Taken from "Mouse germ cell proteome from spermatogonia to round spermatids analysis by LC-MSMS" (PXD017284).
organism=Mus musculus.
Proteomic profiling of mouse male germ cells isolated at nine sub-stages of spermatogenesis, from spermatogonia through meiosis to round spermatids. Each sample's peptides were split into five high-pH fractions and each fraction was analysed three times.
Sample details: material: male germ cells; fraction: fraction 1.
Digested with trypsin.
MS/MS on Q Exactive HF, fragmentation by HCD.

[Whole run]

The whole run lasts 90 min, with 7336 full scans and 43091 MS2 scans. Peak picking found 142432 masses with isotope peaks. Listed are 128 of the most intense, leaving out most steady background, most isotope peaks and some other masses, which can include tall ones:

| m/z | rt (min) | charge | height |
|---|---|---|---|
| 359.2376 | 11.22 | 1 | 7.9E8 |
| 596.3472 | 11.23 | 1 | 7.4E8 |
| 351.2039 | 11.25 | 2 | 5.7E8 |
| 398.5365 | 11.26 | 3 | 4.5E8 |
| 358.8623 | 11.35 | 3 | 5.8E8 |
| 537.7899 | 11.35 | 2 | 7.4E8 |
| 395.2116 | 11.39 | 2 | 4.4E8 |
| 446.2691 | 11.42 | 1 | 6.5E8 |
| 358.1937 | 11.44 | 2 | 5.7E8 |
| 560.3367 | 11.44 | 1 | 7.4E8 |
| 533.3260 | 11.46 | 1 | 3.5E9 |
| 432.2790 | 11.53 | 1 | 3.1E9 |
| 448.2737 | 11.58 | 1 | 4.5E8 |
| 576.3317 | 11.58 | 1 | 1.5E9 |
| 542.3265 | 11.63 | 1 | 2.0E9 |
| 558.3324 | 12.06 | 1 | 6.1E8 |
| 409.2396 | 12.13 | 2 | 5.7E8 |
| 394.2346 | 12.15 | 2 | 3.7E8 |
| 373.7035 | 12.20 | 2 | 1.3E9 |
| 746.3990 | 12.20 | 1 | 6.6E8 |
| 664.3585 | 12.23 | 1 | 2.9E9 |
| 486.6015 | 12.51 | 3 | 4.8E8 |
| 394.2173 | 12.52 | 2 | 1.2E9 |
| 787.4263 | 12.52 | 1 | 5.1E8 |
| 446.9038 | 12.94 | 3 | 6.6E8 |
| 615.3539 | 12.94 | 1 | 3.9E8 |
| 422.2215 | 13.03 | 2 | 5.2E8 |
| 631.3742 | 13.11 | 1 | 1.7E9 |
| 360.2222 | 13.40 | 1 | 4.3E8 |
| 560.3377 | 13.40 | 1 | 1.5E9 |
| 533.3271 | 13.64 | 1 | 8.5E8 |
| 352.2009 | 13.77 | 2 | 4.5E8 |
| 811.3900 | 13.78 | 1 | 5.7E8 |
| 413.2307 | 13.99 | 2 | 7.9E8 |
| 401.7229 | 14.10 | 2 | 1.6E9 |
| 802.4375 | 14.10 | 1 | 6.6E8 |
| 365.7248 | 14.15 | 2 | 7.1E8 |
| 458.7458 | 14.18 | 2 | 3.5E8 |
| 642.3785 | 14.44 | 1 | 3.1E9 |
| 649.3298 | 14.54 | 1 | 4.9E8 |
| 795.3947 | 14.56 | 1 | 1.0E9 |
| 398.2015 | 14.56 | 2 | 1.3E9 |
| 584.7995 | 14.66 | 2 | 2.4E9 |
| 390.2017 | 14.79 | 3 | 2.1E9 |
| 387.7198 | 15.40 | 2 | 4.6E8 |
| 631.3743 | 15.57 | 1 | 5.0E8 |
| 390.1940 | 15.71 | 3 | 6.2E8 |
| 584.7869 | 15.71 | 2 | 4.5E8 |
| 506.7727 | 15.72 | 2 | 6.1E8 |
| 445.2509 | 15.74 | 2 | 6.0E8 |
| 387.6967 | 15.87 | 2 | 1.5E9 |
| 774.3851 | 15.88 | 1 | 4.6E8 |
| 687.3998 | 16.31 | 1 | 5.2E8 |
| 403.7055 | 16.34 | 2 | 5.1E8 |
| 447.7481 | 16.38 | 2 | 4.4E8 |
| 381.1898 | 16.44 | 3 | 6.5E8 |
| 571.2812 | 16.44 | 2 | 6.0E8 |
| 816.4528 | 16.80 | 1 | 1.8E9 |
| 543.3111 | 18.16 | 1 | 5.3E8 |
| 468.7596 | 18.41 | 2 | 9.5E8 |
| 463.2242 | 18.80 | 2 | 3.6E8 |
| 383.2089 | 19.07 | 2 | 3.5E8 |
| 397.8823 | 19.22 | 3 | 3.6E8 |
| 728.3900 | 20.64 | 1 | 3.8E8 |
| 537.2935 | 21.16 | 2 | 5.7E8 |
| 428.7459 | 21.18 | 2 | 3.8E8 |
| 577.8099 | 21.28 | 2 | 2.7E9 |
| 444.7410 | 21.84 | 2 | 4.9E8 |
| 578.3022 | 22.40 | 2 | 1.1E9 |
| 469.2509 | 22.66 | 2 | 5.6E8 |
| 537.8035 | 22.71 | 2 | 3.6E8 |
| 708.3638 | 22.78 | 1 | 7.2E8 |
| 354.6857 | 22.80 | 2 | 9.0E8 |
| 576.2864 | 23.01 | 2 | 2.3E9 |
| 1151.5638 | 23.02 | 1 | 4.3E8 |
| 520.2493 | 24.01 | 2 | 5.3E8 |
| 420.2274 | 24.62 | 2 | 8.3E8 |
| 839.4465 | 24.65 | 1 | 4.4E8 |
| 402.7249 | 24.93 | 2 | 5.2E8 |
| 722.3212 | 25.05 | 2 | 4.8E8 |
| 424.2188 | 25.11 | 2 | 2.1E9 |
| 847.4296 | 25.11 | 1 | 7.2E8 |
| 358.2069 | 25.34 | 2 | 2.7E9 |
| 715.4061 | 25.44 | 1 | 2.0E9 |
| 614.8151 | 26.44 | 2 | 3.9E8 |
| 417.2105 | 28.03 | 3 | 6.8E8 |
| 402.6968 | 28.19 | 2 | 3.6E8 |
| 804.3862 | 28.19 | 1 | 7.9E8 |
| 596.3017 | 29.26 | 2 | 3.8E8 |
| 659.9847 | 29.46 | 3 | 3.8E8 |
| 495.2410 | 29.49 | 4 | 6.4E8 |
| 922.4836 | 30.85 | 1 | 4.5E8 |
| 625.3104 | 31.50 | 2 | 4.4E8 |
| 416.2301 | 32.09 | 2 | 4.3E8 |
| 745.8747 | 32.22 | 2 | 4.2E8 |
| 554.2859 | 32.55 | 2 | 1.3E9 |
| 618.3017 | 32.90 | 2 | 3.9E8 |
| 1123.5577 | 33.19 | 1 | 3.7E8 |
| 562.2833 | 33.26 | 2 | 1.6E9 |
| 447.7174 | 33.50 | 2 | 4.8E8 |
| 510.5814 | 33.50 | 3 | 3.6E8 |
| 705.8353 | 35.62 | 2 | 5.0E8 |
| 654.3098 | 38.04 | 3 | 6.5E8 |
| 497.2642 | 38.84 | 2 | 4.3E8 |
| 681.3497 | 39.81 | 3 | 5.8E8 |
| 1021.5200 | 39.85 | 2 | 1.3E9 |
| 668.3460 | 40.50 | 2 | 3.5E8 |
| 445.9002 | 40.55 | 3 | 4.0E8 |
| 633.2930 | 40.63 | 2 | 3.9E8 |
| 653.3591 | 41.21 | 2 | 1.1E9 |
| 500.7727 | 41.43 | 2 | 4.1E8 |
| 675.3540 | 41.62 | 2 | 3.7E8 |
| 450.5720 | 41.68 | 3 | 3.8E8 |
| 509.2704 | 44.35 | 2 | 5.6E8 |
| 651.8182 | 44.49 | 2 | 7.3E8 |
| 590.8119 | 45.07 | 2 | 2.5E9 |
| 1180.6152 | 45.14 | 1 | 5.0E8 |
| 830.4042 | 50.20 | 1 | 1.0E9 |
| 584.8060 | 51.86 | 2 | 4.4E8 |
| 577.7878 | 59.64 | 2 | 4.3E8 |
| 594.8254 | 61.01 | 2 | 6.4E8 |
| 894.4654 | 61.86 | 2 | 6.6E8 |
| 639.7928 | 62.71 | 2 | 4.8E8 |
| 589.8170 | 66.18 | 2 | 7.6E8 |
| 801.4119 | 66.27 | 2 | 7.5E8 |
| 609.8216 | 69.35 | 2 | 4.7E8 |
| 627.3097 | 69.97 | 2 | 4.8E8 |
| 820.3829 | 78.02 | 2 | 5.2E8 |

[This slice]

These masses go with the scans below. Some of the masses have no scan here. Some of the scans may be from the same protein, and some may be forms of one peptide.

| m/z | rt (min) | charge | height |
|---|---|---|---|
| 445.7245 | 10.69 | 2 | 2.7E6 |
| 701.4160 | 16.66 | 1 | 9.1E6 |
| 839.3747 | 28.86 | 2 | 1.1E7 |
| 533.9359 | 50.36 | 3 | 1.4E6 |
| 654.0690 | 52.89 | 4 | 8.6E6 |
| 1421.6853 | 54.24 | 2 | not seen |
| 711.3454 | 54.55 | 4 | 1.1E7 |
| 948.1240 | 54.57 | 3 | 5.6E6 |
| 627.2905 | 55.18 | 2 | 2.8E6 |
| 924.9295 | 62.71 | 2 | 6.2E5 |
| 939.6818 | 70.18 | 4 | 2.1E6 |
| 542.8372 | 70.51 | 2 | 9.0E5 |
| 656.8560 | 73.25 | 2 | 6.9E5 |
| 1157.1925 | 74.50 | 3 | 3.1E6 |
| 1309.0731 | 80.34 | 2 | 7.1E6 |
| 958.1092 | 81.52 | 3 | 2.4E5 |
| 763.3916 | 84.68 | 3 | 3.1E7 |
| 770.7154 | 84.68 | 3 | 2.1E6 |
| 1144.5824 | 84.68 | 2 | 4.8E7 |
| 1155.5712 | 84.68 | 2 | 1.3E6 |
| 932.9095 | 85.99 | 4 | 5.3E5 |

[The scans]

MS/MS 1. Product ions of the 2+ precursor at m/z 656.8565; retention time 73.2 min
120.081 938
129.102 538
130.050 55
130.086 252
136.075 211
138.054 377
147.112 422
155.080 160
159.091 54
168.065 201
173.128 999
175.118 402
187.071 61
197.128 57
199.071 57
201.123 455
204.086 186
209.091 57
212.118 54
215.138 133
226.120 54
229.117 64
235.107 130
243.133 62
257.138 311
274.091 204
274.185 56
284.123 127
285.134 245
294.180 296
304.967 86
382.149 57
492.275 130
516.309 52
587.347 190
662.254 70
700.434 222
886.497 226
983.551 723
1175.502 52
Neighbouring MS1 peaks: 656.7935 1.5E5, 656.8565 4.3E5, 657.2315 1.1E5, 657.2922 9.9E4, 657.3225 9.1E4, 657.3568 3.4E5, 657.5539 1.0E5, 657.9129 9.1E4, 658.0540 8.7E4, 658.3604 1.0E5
Ranking:
* SLEPGELAELVR | high, 99%
Ion assignments:
173.128 a2
175.118 y1
201.123 b2
274.185 y2
284.123 EPG internal
492.275 y9++
516.309 y4
587.347 y5
700.434 y6
886.497 y8
983.551 y9

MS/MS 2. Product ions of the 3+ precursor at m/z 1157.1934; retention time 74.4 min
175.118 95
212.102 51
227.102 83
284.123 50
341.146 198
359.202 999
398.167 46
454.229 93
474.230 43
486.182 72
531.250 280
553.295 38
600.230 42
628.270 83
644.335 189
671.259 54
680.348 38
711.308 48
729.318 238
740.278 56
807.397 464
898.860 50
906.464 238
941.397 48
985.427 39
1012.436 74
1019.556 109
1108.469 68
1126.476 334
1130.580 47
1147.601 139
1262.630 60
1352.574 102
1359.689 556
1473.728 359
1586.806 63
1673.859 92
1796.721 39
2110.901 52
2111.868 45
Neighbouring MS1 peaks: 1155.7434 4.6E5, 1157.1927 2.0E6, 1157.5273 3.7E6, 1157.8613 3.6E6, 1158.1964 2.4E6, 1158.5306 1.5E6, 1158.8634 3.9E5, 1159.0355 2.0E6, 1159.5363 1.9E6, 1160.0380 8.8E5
Ranking:
* VDFEHTPDANPEGSDNASINPDQLVYLGDPSR | high, 99%
Ion assignments:
175.118 y1
212.102 NP internal
227.102 PE internal
284.123 PDA internal
341.146 NPE internal
359.202 y3
398.167 PDAN internal
454.229 PDQL internal
474.230 y4
486.182 PEGSD internal
531.250 y5
553.295 PDQLV internal
628.270 b5
644.335 y6
680.348 y12++
711.308 b6-H2O
729.318 b6
807.397 y7
898.860 b17++
906.464 y8
941.397 b8
1012.436 b9
1019.556 y9
1108.469 b10-H2O
1126.476 b10
1130.580 y10-NH3
1147.601 y10
1262.630 y11
1352.574 b12
1359.689 y12
1473.728 y13
1586.806 y14
1673.859 y15
1796.721 b17
2110.901 b20

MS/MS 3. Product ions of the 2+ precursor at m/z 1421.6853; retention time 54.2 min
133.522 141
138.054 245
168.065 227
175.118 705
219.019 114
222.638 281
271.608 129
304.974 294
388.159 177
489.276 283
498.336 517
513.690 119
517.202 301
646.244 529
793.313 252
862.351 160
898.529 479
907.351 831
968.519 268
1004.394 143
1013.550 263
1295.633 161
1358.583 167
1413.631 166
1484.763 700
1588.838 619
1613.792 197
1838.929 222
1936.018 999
Ranking:
* SYHEEFNPPKEPMKDDITGEPLIR | high, 99%
Ion assignments:
175.118 y1
388.159 b3
498.336 y4
517.202 b4
646.244 b5
793.313 b6
898.529 y8
907.351 b7
968.519 y17++
1004.394 b8
1013.550 y9
1358.583 b11
1484.763 y13
1613.792 y14
1838.929 y16
1936.018 y17

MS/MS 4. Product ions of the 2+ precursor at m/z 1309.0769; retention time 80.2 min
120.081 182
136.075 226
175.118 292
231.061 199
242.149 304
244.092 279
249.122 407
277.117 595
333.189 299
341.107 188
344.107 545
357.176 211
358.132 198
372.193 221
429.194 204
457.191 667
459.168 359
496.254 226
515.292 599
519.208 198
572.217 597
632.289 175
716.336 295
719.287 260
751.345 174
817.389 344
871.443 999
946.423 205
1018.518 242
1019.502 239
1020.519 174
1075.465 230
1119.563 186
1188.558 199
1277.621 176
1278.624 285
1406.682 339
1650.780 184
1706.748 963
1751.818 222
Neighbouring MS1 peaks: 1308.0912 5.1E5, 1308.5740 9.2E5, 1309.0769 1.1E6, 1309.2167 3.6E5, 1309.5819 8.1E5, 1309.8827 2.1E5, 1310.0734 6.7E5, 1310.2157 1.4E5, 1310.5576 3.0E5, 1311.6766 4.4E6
Ranking:
* EFLQDNYPEYELEETGYYWK isolated at M+1 | fairly high, 90%
Ion assignments:
120.081 imm F
136.075 imm Y
249.122 a2
277.117 b2
333.189 y2
357.176 LQD internal
358.132 QDN internal
372.193 b3-H2O
496.254 y3
519.208 PEYE internal
632.289 PEYEL internal
716.336 y5
817.389 y6
946.423 y7
1075.465 y8
1188.558 y9
1706.748 y13

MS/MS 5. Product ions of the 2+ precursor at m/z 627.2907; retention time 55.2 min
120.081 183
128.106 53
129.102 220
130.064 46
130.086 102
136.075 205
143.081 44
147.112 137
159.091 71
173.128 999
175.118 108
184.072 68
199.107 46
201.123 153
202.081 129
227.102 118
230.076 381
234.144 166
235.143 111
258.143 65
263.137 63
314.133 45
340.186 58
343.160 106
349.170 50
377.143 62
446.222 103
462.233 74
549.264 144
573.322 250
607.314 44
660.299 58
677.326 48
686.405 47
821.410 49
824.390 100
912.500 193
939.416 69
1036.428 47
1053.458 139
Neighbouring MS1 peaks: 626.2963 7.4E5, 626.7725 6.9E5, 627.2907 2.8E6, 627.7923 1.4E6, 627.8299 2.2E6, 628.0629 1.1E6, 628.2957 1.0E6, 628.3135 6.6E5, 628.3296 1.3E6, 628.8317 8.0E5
Ranking:
* SLNDFQSWEK | high, 99%
Ion assignments:
120.081 imm F
129.102 y1-H2O
130.086 y1-NH3
147.112 y1
159.091 imm W
173.128 a2
201.123 b2
258.143 y2-H2O
377.143 NDF internal
462.233 y3
549.264 y4
660.299 y5-NH3
677.326 y5
824.390 y6
939.416 y7
1036.428 y8-NH3
1053.458 y8
Likely also present: NDIPEIPESIK (2+, m/z 627.83): b2 230.076, b3 343.160, y5 573.322, y6 686.405, y8 912.500

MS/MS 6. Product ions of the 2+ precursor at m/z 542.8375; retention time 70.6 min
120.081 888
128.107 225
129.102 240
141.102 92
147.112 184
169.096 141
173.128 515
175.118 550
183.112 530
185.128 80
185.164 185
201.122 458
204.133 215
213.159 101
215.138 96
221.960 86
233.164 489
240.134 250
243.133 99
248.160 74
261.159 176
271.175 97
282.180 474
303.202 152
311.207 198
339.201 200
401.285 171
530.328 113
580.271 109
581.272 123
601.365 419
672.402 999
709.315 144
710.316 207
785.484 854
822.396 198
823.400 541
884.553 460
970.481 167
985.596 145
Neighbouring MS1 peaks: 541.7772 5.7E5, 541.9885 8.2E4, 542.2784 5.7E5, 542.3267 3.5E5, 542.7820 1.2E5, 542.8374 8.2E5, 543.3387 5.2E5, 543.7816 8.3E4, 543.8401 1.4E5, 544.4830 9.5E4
Ranking:
* VTVLAAELLR | high, 99%
Ion assignments:
173.128 a2
175.118 y1
183.112 b2-H2O
185.128 LA internal
185.164 VL-CO internal
201.122 b2
213.159 VL internal
215.138 EL-CO internal
243.133 EL internal
271.175 y2-NH3
282.180 b3-H2O
401.285 y3
530.328 y4
601.365 y5
672.402 y6
785.484 y7
884.553 y8
985.596 y9

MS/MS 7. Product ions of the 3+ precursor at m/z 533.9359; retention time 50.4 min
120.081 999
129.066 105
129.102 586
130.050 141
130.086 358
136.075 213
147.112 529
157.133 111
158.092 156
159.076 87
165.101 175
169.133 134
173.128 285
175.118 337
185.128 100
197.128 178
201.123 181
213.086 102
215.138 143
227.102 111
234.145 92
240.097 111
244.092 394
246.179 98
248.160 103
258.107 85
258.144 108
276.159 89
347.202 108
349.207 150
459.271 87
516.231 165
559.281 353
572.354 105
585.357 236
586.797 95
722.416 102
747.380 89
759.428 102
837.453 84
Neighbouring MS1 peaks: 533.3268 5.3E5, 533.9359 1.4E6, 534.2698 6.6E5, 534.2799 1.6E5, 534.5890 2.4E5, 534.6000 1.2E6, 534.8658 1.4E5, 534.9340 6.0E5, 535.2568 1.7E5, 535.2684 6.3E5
Ranking:
* GGEIASTFDHPELVK | high, 99%
Ion assignments:
120.081 imm F
129.102 y1-H2O
130.086 y1-NH3
147.112 y1
244.092 b3
246.179 y2
585.357 y5
586.797 y10++
722.416 y6

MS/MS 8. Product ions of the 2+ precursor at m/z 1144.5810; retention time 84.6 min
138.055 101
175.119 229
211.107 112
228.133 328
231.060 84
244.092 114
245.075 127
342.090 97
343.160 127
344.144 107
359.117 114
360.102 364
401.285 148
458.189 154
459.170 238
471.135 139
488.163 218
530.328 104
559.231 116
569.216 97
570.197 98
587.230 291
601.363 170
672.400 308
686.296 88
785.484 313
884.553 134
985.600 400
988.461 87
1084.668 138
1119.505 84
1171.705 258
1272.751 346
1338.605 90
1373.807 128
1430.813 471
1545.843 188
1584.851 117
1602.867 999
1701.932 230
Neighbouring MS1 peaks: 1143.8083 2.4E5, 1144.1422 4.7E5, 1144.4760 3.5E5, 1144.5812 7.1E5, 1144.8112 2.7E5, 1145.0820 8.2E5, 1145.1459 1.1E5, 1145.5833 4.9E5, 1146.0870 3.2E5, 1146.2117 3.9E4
Compared with scan 6, the neutral mass is about 1203.49 Da heavier. Recurring here: that scan's y1, y3, y4, y5, y6, y7, y8 and y9.
Ranking:
* VQDDEVGDGTTSVTVLAAELLR | high, 99%
Ion assignments:
175.119 y1
211.107 b2-NH3
228.133 b2
231.060 DD internal
244.092 QD internal
245.075 DE internal
342.090 DDE-H2O internal
343.160 b3
344.144 DEV internal
359.117 QDD internal
360.102 DDE internal
401.285 y3
458.189 b4
459.170 DDEV internal
488.163 QDDE internal
530.328 y4
559.231 a5
569.216 b5-H2O
570.197 b5-NH3
587.230 b5
601.363 y5
672.400 y6
686.296 b6
785.484 y7
884.553 y8
985.600 y9
1084.668 y10
1171.705 y11
1272.751 y12
1373.807 y13
1430.813 y14
1545.843 y15
1584.851 y16-H2O
1602.867 y16
1701.932 y17

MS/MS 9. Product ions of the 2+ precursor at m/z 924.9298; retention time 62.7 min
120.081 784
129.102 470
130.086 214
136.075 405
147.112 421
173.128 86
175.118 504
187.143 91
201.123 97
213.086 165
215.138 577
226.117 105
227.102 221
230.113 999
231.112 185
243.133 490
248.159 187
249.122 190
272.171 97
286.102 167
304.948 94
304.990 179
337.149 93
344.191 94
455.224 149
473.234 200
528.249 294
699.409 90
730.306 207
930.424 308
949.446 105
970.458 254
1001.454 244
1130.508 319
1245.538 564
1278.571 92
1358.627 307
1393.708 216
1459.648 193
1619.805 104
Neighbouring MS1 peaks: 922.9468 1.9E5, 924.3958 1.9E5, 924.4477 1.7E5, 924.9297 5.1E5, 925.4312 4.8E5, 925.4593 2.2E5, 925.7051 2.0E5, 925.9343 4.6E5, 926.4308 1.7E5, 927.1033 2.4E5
Ranking:
* ELFTLDEASLSDTHDR | high, 99%
Ion assignments:
120.081 imm F
173.128 SL-CO internal
175.118 y1
201.123 SL internal
215.138 a2
231.112 FT-H2O internal
243.133 b2
249.122 FT internal
473.234 b4-H2O
528.249 y4
730.306 y6
930.424 y8
1001.454 y9
1130.508 y10
1245.538 y11
1358.627 y12
1459.648 y13

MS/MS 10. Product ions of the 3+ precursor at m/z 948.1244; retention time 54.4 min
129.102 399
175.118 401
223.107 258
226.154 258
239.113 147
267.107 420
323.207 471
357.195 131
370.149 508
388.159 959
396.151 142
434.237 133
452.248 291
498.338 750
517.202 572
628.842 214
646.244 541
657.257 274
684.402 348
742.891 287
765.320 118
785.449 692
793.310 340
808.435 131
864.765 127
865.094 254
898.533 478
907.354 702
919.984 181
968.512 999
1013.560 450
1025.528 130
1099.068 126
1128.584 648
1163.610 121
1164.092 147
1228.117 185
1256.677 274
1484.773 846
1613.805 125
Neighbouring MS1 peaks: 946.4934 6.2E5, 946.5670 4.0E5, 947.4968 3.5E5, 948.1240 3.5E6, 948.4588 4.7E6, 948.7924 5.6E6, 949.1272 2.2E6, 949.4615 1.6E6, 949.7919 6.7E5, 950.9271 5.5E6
Same neutral mass as scan 3, at another charge and at about the same time. Recurring here: that scan's b7, y1, y4, y8, y9, y13, y14 and y17++.
Ranking:
* SYHEEFNPPKEPMKDDITGEPLIR | high, 99%
Ion assignments:
175.118 y1
223.107 a2
226.154 PK internal
239.113 HE-CO internal
267.107 HE internal
323.207 PPK internal
357.195 PMK internal
370.149 b3-H2O
388.159 b3
396.151 HEE internal
452.248 PPKE internal
498.338 y4
517.202 b4
628.842 y11++
646.244 b5
684.402 y6
742.891 y13++
765.320 a6
785.449 y7
793.310 b6
864.765 y22+++
865.094 y22+++ 13C
898.533 y8
907.354 b7
919.984 y16++
968.512 y17++
1013.560 y9
1025.528 y18++
1099.068 y19++
1128.584 y10
1228.117 y21++
1256.677 y11
1484.773 y13
1613.805 y14

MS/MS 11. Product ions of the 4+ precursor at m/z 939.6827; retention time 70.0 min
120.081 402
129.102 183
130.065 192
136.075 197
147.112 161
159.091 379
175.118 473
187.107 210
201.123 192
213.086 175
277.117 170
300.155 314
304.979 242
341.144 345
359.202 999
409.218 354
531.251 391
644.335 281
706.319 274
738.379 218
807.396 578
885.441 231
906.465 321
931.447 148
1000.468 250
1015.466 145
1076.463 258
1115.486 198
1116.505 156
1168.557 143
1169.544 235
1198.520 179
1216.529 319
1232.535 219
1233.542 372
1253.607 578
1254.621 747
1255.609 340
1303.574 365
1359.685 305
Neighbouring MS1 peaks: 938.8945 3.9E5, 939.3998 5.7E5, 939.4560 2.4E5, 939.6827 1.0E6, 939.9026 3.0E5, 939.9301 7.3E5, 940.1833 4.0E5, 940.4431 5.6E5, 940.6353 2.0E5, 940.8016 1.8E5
Ranking:
* ERVDFEHTPDANPEGSDNASINPDQLVYLGDPSR isolated at M+1 | low, 60%
Ion assignments:
120.081 imm F
136.075 imm Y
175.118 y1
341.144 NPE internal
359.202 y3
531.251 y5
644.335 y6
706.319 b12++
807.396 y7
906.465 y8
1198.520 b22++
1359.685 y12

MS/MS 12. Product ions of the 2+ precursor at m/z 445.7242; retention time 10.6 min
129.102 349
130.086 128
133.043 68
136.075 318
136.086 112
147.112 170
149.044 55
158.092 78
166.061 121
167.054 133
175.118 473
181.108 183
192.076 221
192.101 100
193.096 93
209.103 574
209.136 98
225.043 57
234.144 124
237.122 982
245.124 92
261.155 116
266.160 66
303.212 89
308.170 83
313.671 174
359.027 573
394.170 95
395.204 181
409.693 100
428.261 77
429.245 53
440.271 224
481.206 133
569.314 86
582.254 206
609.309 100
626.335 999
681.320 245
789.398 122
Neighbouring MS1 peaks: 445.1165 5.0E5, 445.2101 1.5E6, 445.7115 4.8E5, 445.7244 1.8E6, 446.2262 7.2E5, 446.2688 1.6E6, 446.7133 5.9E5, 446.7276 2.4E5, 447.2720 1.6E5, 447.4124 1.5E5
Ranking:
* TYGEHKR | high, 99%
Ion assignments:
136.075 imm Y
158.092 y1-NH3
175.118 y1
237.122 a2
266.160 HK internal
303.212 y2
313.671 y5++
395.204 y6++
440.271 y3
569.314 y4
609.309 y5-NH3
626.335 y5
789.398 y6
Likely also present: AHVTSC[Carbamidomethyl]SK (2+, m/z 445.21): y1 147.112, b2 209.103, y2 234.144, b3 308.170, y4 481.206, y5 582.254, y6 681.320

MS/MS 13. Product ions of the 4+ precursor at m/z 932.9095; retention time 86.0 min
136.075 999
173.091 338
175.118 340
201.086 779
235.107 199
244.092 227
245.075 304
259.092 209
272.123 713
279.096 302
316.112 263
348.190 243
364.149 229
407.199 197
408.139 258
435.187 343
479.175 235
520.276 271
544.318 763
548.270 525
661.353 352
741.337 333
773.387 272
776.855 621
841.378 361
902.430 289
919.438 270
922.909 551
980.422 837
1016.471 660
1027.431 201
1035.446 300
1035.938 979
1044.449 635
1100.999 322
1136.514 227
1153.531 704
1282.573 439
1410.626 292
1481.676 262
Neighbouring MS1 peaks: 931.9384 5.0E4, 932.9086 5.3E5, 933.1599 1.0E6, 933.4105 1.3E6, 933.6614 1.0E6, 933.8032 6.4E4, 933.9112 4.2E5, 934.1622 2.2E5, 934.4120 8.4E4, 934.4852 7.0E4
Ranking:
* AEAYLIEEMYDEAIQDYEAAQEHNENDQQIR | high, 99%
Ion assignments:
136.075 imm Y
173.091 a2
175.118 y1
201.086 b2
235.107 AY internal
244.092 QD internal
245.075 DE internal
259.092 EE internal
272.123 b3
279.096 YD internal
316.112 DEA internal
348.190 AYL internal
364.149 EAY internal
408.139 YDE internal
435.187 b4
479.175 YDEA internal
520.276 a5
544.318 y4
548.270 b5
661.353 b6
741.337 y12++
773.387 y6
776.855 y13++
841.378 y14++
902.430 y7
919.438 b8
922.909 y15++
980.422 y16++
1016.471 y8
1035.446 y17-H2O++
1035.938 y17-NH3++
1044.449 y17++
1100.999 y18++
1136.514 y19++
1153.531 y9
1282.573 y10
1410.626 y11
1481.676 y12

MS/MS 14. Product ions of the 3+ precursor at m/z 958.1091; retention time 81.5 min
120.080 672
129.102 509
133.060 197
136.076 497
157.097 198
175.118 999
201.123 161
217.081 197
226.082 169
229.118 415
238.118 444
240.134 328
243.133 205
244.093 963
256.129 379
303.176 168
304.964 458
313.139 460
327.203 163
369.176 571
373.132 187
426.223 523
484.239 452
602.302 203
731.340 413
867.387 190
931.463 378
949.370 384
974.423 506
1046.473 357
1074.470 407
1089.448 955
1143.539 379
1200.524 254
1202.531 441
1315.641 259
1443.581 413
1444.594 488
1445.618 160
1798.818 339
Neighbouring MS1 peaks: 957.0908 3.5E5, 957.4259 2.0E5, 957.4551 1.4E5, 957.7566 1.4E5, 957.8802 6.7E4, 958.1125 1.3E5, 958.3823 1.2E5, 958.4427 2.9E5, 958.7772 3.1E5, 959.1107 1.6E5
Ranking:
* DQEPAAESFVPSAVELLDNEENNAQR | fairly high, 90%
Ion assignments:
120.080 imm F
175.118 y1
201.123 VE-CO internal
217.081 ES internal
226.082 b2-H2O
229.118 VE internal
238.118 PSA-H2O internal
240.134 PAA internal
243.133 EL internal
244.093 b2
256.129 PSA internal
303.176 y2
369.176 EPAA internal
373.132 b3
484.239 PSAVE internal
602.302 y5
731.340 y6
974.423 y8
1046.473 a10
1074.470 b10
1089.448 y9
1202.531 y10

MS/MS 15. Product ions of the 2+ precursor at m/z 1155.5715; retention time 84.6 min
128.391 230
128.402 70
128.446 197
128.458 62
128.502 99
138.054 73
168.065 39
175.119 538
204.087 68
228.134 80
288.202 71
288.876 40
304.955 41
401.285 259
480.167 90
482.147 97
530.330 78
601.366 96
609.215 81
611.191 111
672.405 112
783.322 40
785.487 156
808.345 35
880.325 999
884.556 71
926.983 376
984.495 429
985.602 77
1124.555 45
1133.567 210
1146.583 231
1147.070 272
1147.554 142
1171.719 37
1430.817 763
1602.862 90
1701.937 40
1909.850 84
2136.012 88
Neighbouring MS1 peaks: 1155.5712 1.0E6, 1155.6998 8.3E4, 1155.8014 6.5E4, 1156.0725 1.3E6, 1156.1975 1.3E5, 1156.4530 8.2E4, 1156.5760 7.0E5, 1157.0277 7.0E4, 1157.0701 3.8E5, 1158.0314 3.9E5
Compared with scan 8, the neutral mass is about 21.98 Da heavier. Shared peaks include that scan's y6, y7, y8, y9, y11, y14, y16 and y17. Shifted by that mass: scan 8's b4 to 480.167, b5 to 609.215.
Ranking:
* VQDDEVGDGTTSVTVLAAELLR, carrying a sodium ion in place of a proton (+21.982 Da) at an undetermined site | fairly high, 90%
Ion assignments:
175.119 y1
228.134 b2
288.202 y2
401.285 y3
480.167 b4
530.330 y4
601.366 y5
609.215 b5
672.405 y6
785.487 y7
880.325 b8
884.556 y8
985.602 y9
1146.583 prec-H2O++
1147.070 prec-NH3++
1171.719 y11
1430.817 y14
1602.862 y16
1701.937 y17
1909.850 b19
2136.012 b21

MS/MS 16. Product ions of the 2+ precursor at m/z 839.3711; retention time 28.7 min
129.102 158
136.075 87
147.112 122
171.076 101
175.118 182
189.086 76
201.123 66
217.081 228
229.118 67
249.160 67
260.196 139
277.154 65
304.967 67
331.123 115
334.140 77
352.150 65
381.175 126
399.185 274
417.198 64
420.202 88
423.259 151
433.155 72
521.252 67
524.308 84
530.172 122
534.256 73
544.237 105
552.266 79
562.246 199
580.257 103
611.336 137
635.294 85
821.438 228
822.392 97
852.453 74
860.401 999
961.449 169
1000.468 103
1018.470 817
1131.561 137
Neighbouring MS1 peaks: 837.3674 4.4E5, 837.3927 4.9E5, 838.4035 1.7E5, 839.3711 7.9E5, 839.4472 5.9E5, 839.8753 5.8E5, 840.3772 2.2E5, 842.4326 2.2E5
Ranking:
* TDTDNLGTPQNTGGMR | high, 99%
Ion assignments:
175.118 y1
189.086 a2
217.081 b2
331.123 TDN internal
420.202 y4
433.155 b4
521.252 y5
530.172 b5-NH3
635.294 y6
860.401 y8
961.449 y9
1000.468 y10-H2O
1018.470 y10
1131.561 y11

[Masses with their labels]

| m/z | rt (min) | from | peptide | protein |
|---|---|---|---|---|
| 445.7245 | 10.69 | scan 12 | TYGEHKR | Nans |
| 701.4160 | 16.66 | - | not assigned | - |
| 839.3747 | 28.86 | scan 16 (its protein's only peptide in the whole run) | TDTDNLGTPQNTGGMR | Racgap1 (rests on one peptide) |
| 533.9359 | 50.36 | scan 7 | GGEIASTFDHPELVK | Cct2 |
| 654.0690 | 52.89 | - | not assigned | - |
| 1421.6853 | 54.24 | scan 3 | SYHEEFNPPKEPMKDDITGEPLIR | Ak2 |
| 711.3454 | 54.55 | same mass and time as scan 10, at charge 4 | SYHEEFNPPKEPMKDDITGEPLIR | Ak2 |
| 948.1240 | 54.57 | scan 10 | SYHEEFNPPKEPMKDDITGEPLIR | Ak2 |
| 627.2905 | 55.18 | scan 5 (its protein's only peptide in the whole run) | SLNDFQSWEK | Gins3 (rests on one peptide) |
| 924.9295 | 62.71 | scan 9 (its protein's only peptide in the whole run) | ELFTLDEASLSDTHDR | Rad54l (rests on one peptide) |
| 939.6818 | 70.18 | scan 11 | ERVDFEHTPDANPEGSDNASINPDQLVYLGDPSR isolated at M+1 (uncertain) | Bend2, if the peptide is right |
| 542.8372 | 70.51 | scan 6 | VTVLAAELLR | Cct2 |
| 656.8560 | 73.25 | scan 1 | SLEPGELAELVR | Nans |
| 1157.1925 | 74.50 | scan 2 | VDFEHTPDANPEGSDNASINPDQLVYLGDPSR | Bend2 |
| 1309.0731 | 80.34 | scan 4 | EFLQDNYPEYELEETGYYWK isolated at M+1 | Bend2 |
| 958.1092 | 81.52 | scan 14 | DQEPAAESFVPSAVELLDNEENNAQR | Bend2 |
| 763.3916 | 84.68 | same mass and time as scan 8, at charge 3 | VQDDEVGDGTTSVTVLAAELLR | Cct2 |
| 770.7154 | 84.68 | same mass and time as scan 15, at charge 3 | VQDDEVGDGTTSVTVLAAELLR with a sodium ion in place of a proton (+21.982 Da); the site is not settled | Cct2 |
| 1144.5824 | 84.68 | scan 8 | VQDDEVGDGTTSVTVLAAELLR | Cct2 |
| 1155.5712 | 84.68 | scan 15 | VQDDEVGDGTTSVTVLAAELLR and a sodium ion in place of a proton (+21.982 Da), position not fixed by the fragments | Cct2 |
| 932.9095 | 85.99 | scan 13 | AEAYLIEEMYDEAIQDYEAAQEHNENDQQIR | Dnajc3 |

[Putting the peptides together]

- Scans 1 and 12: 2 peptides of N-acetylneuraminate-9-phosphate synthase (Nans, Q99J77). These scans cover residues 80-86 and 253-264 of its 359 residues.
- Scans 2, 4 and 14: 3 peptides of BEN domain containing 2 (Bend2, A0A140LIQ5). These scans cover residues 400-425, 595-626 and 687-706 of its 728 residues. Scan 11 may belong here too.
- Scans 6, 7, 8 and 15: 3 peptides of T-complex protein 1 subunit beta (Cct2, P80314). These scans cover residues 90-111 and 328-342 of its 535 residues.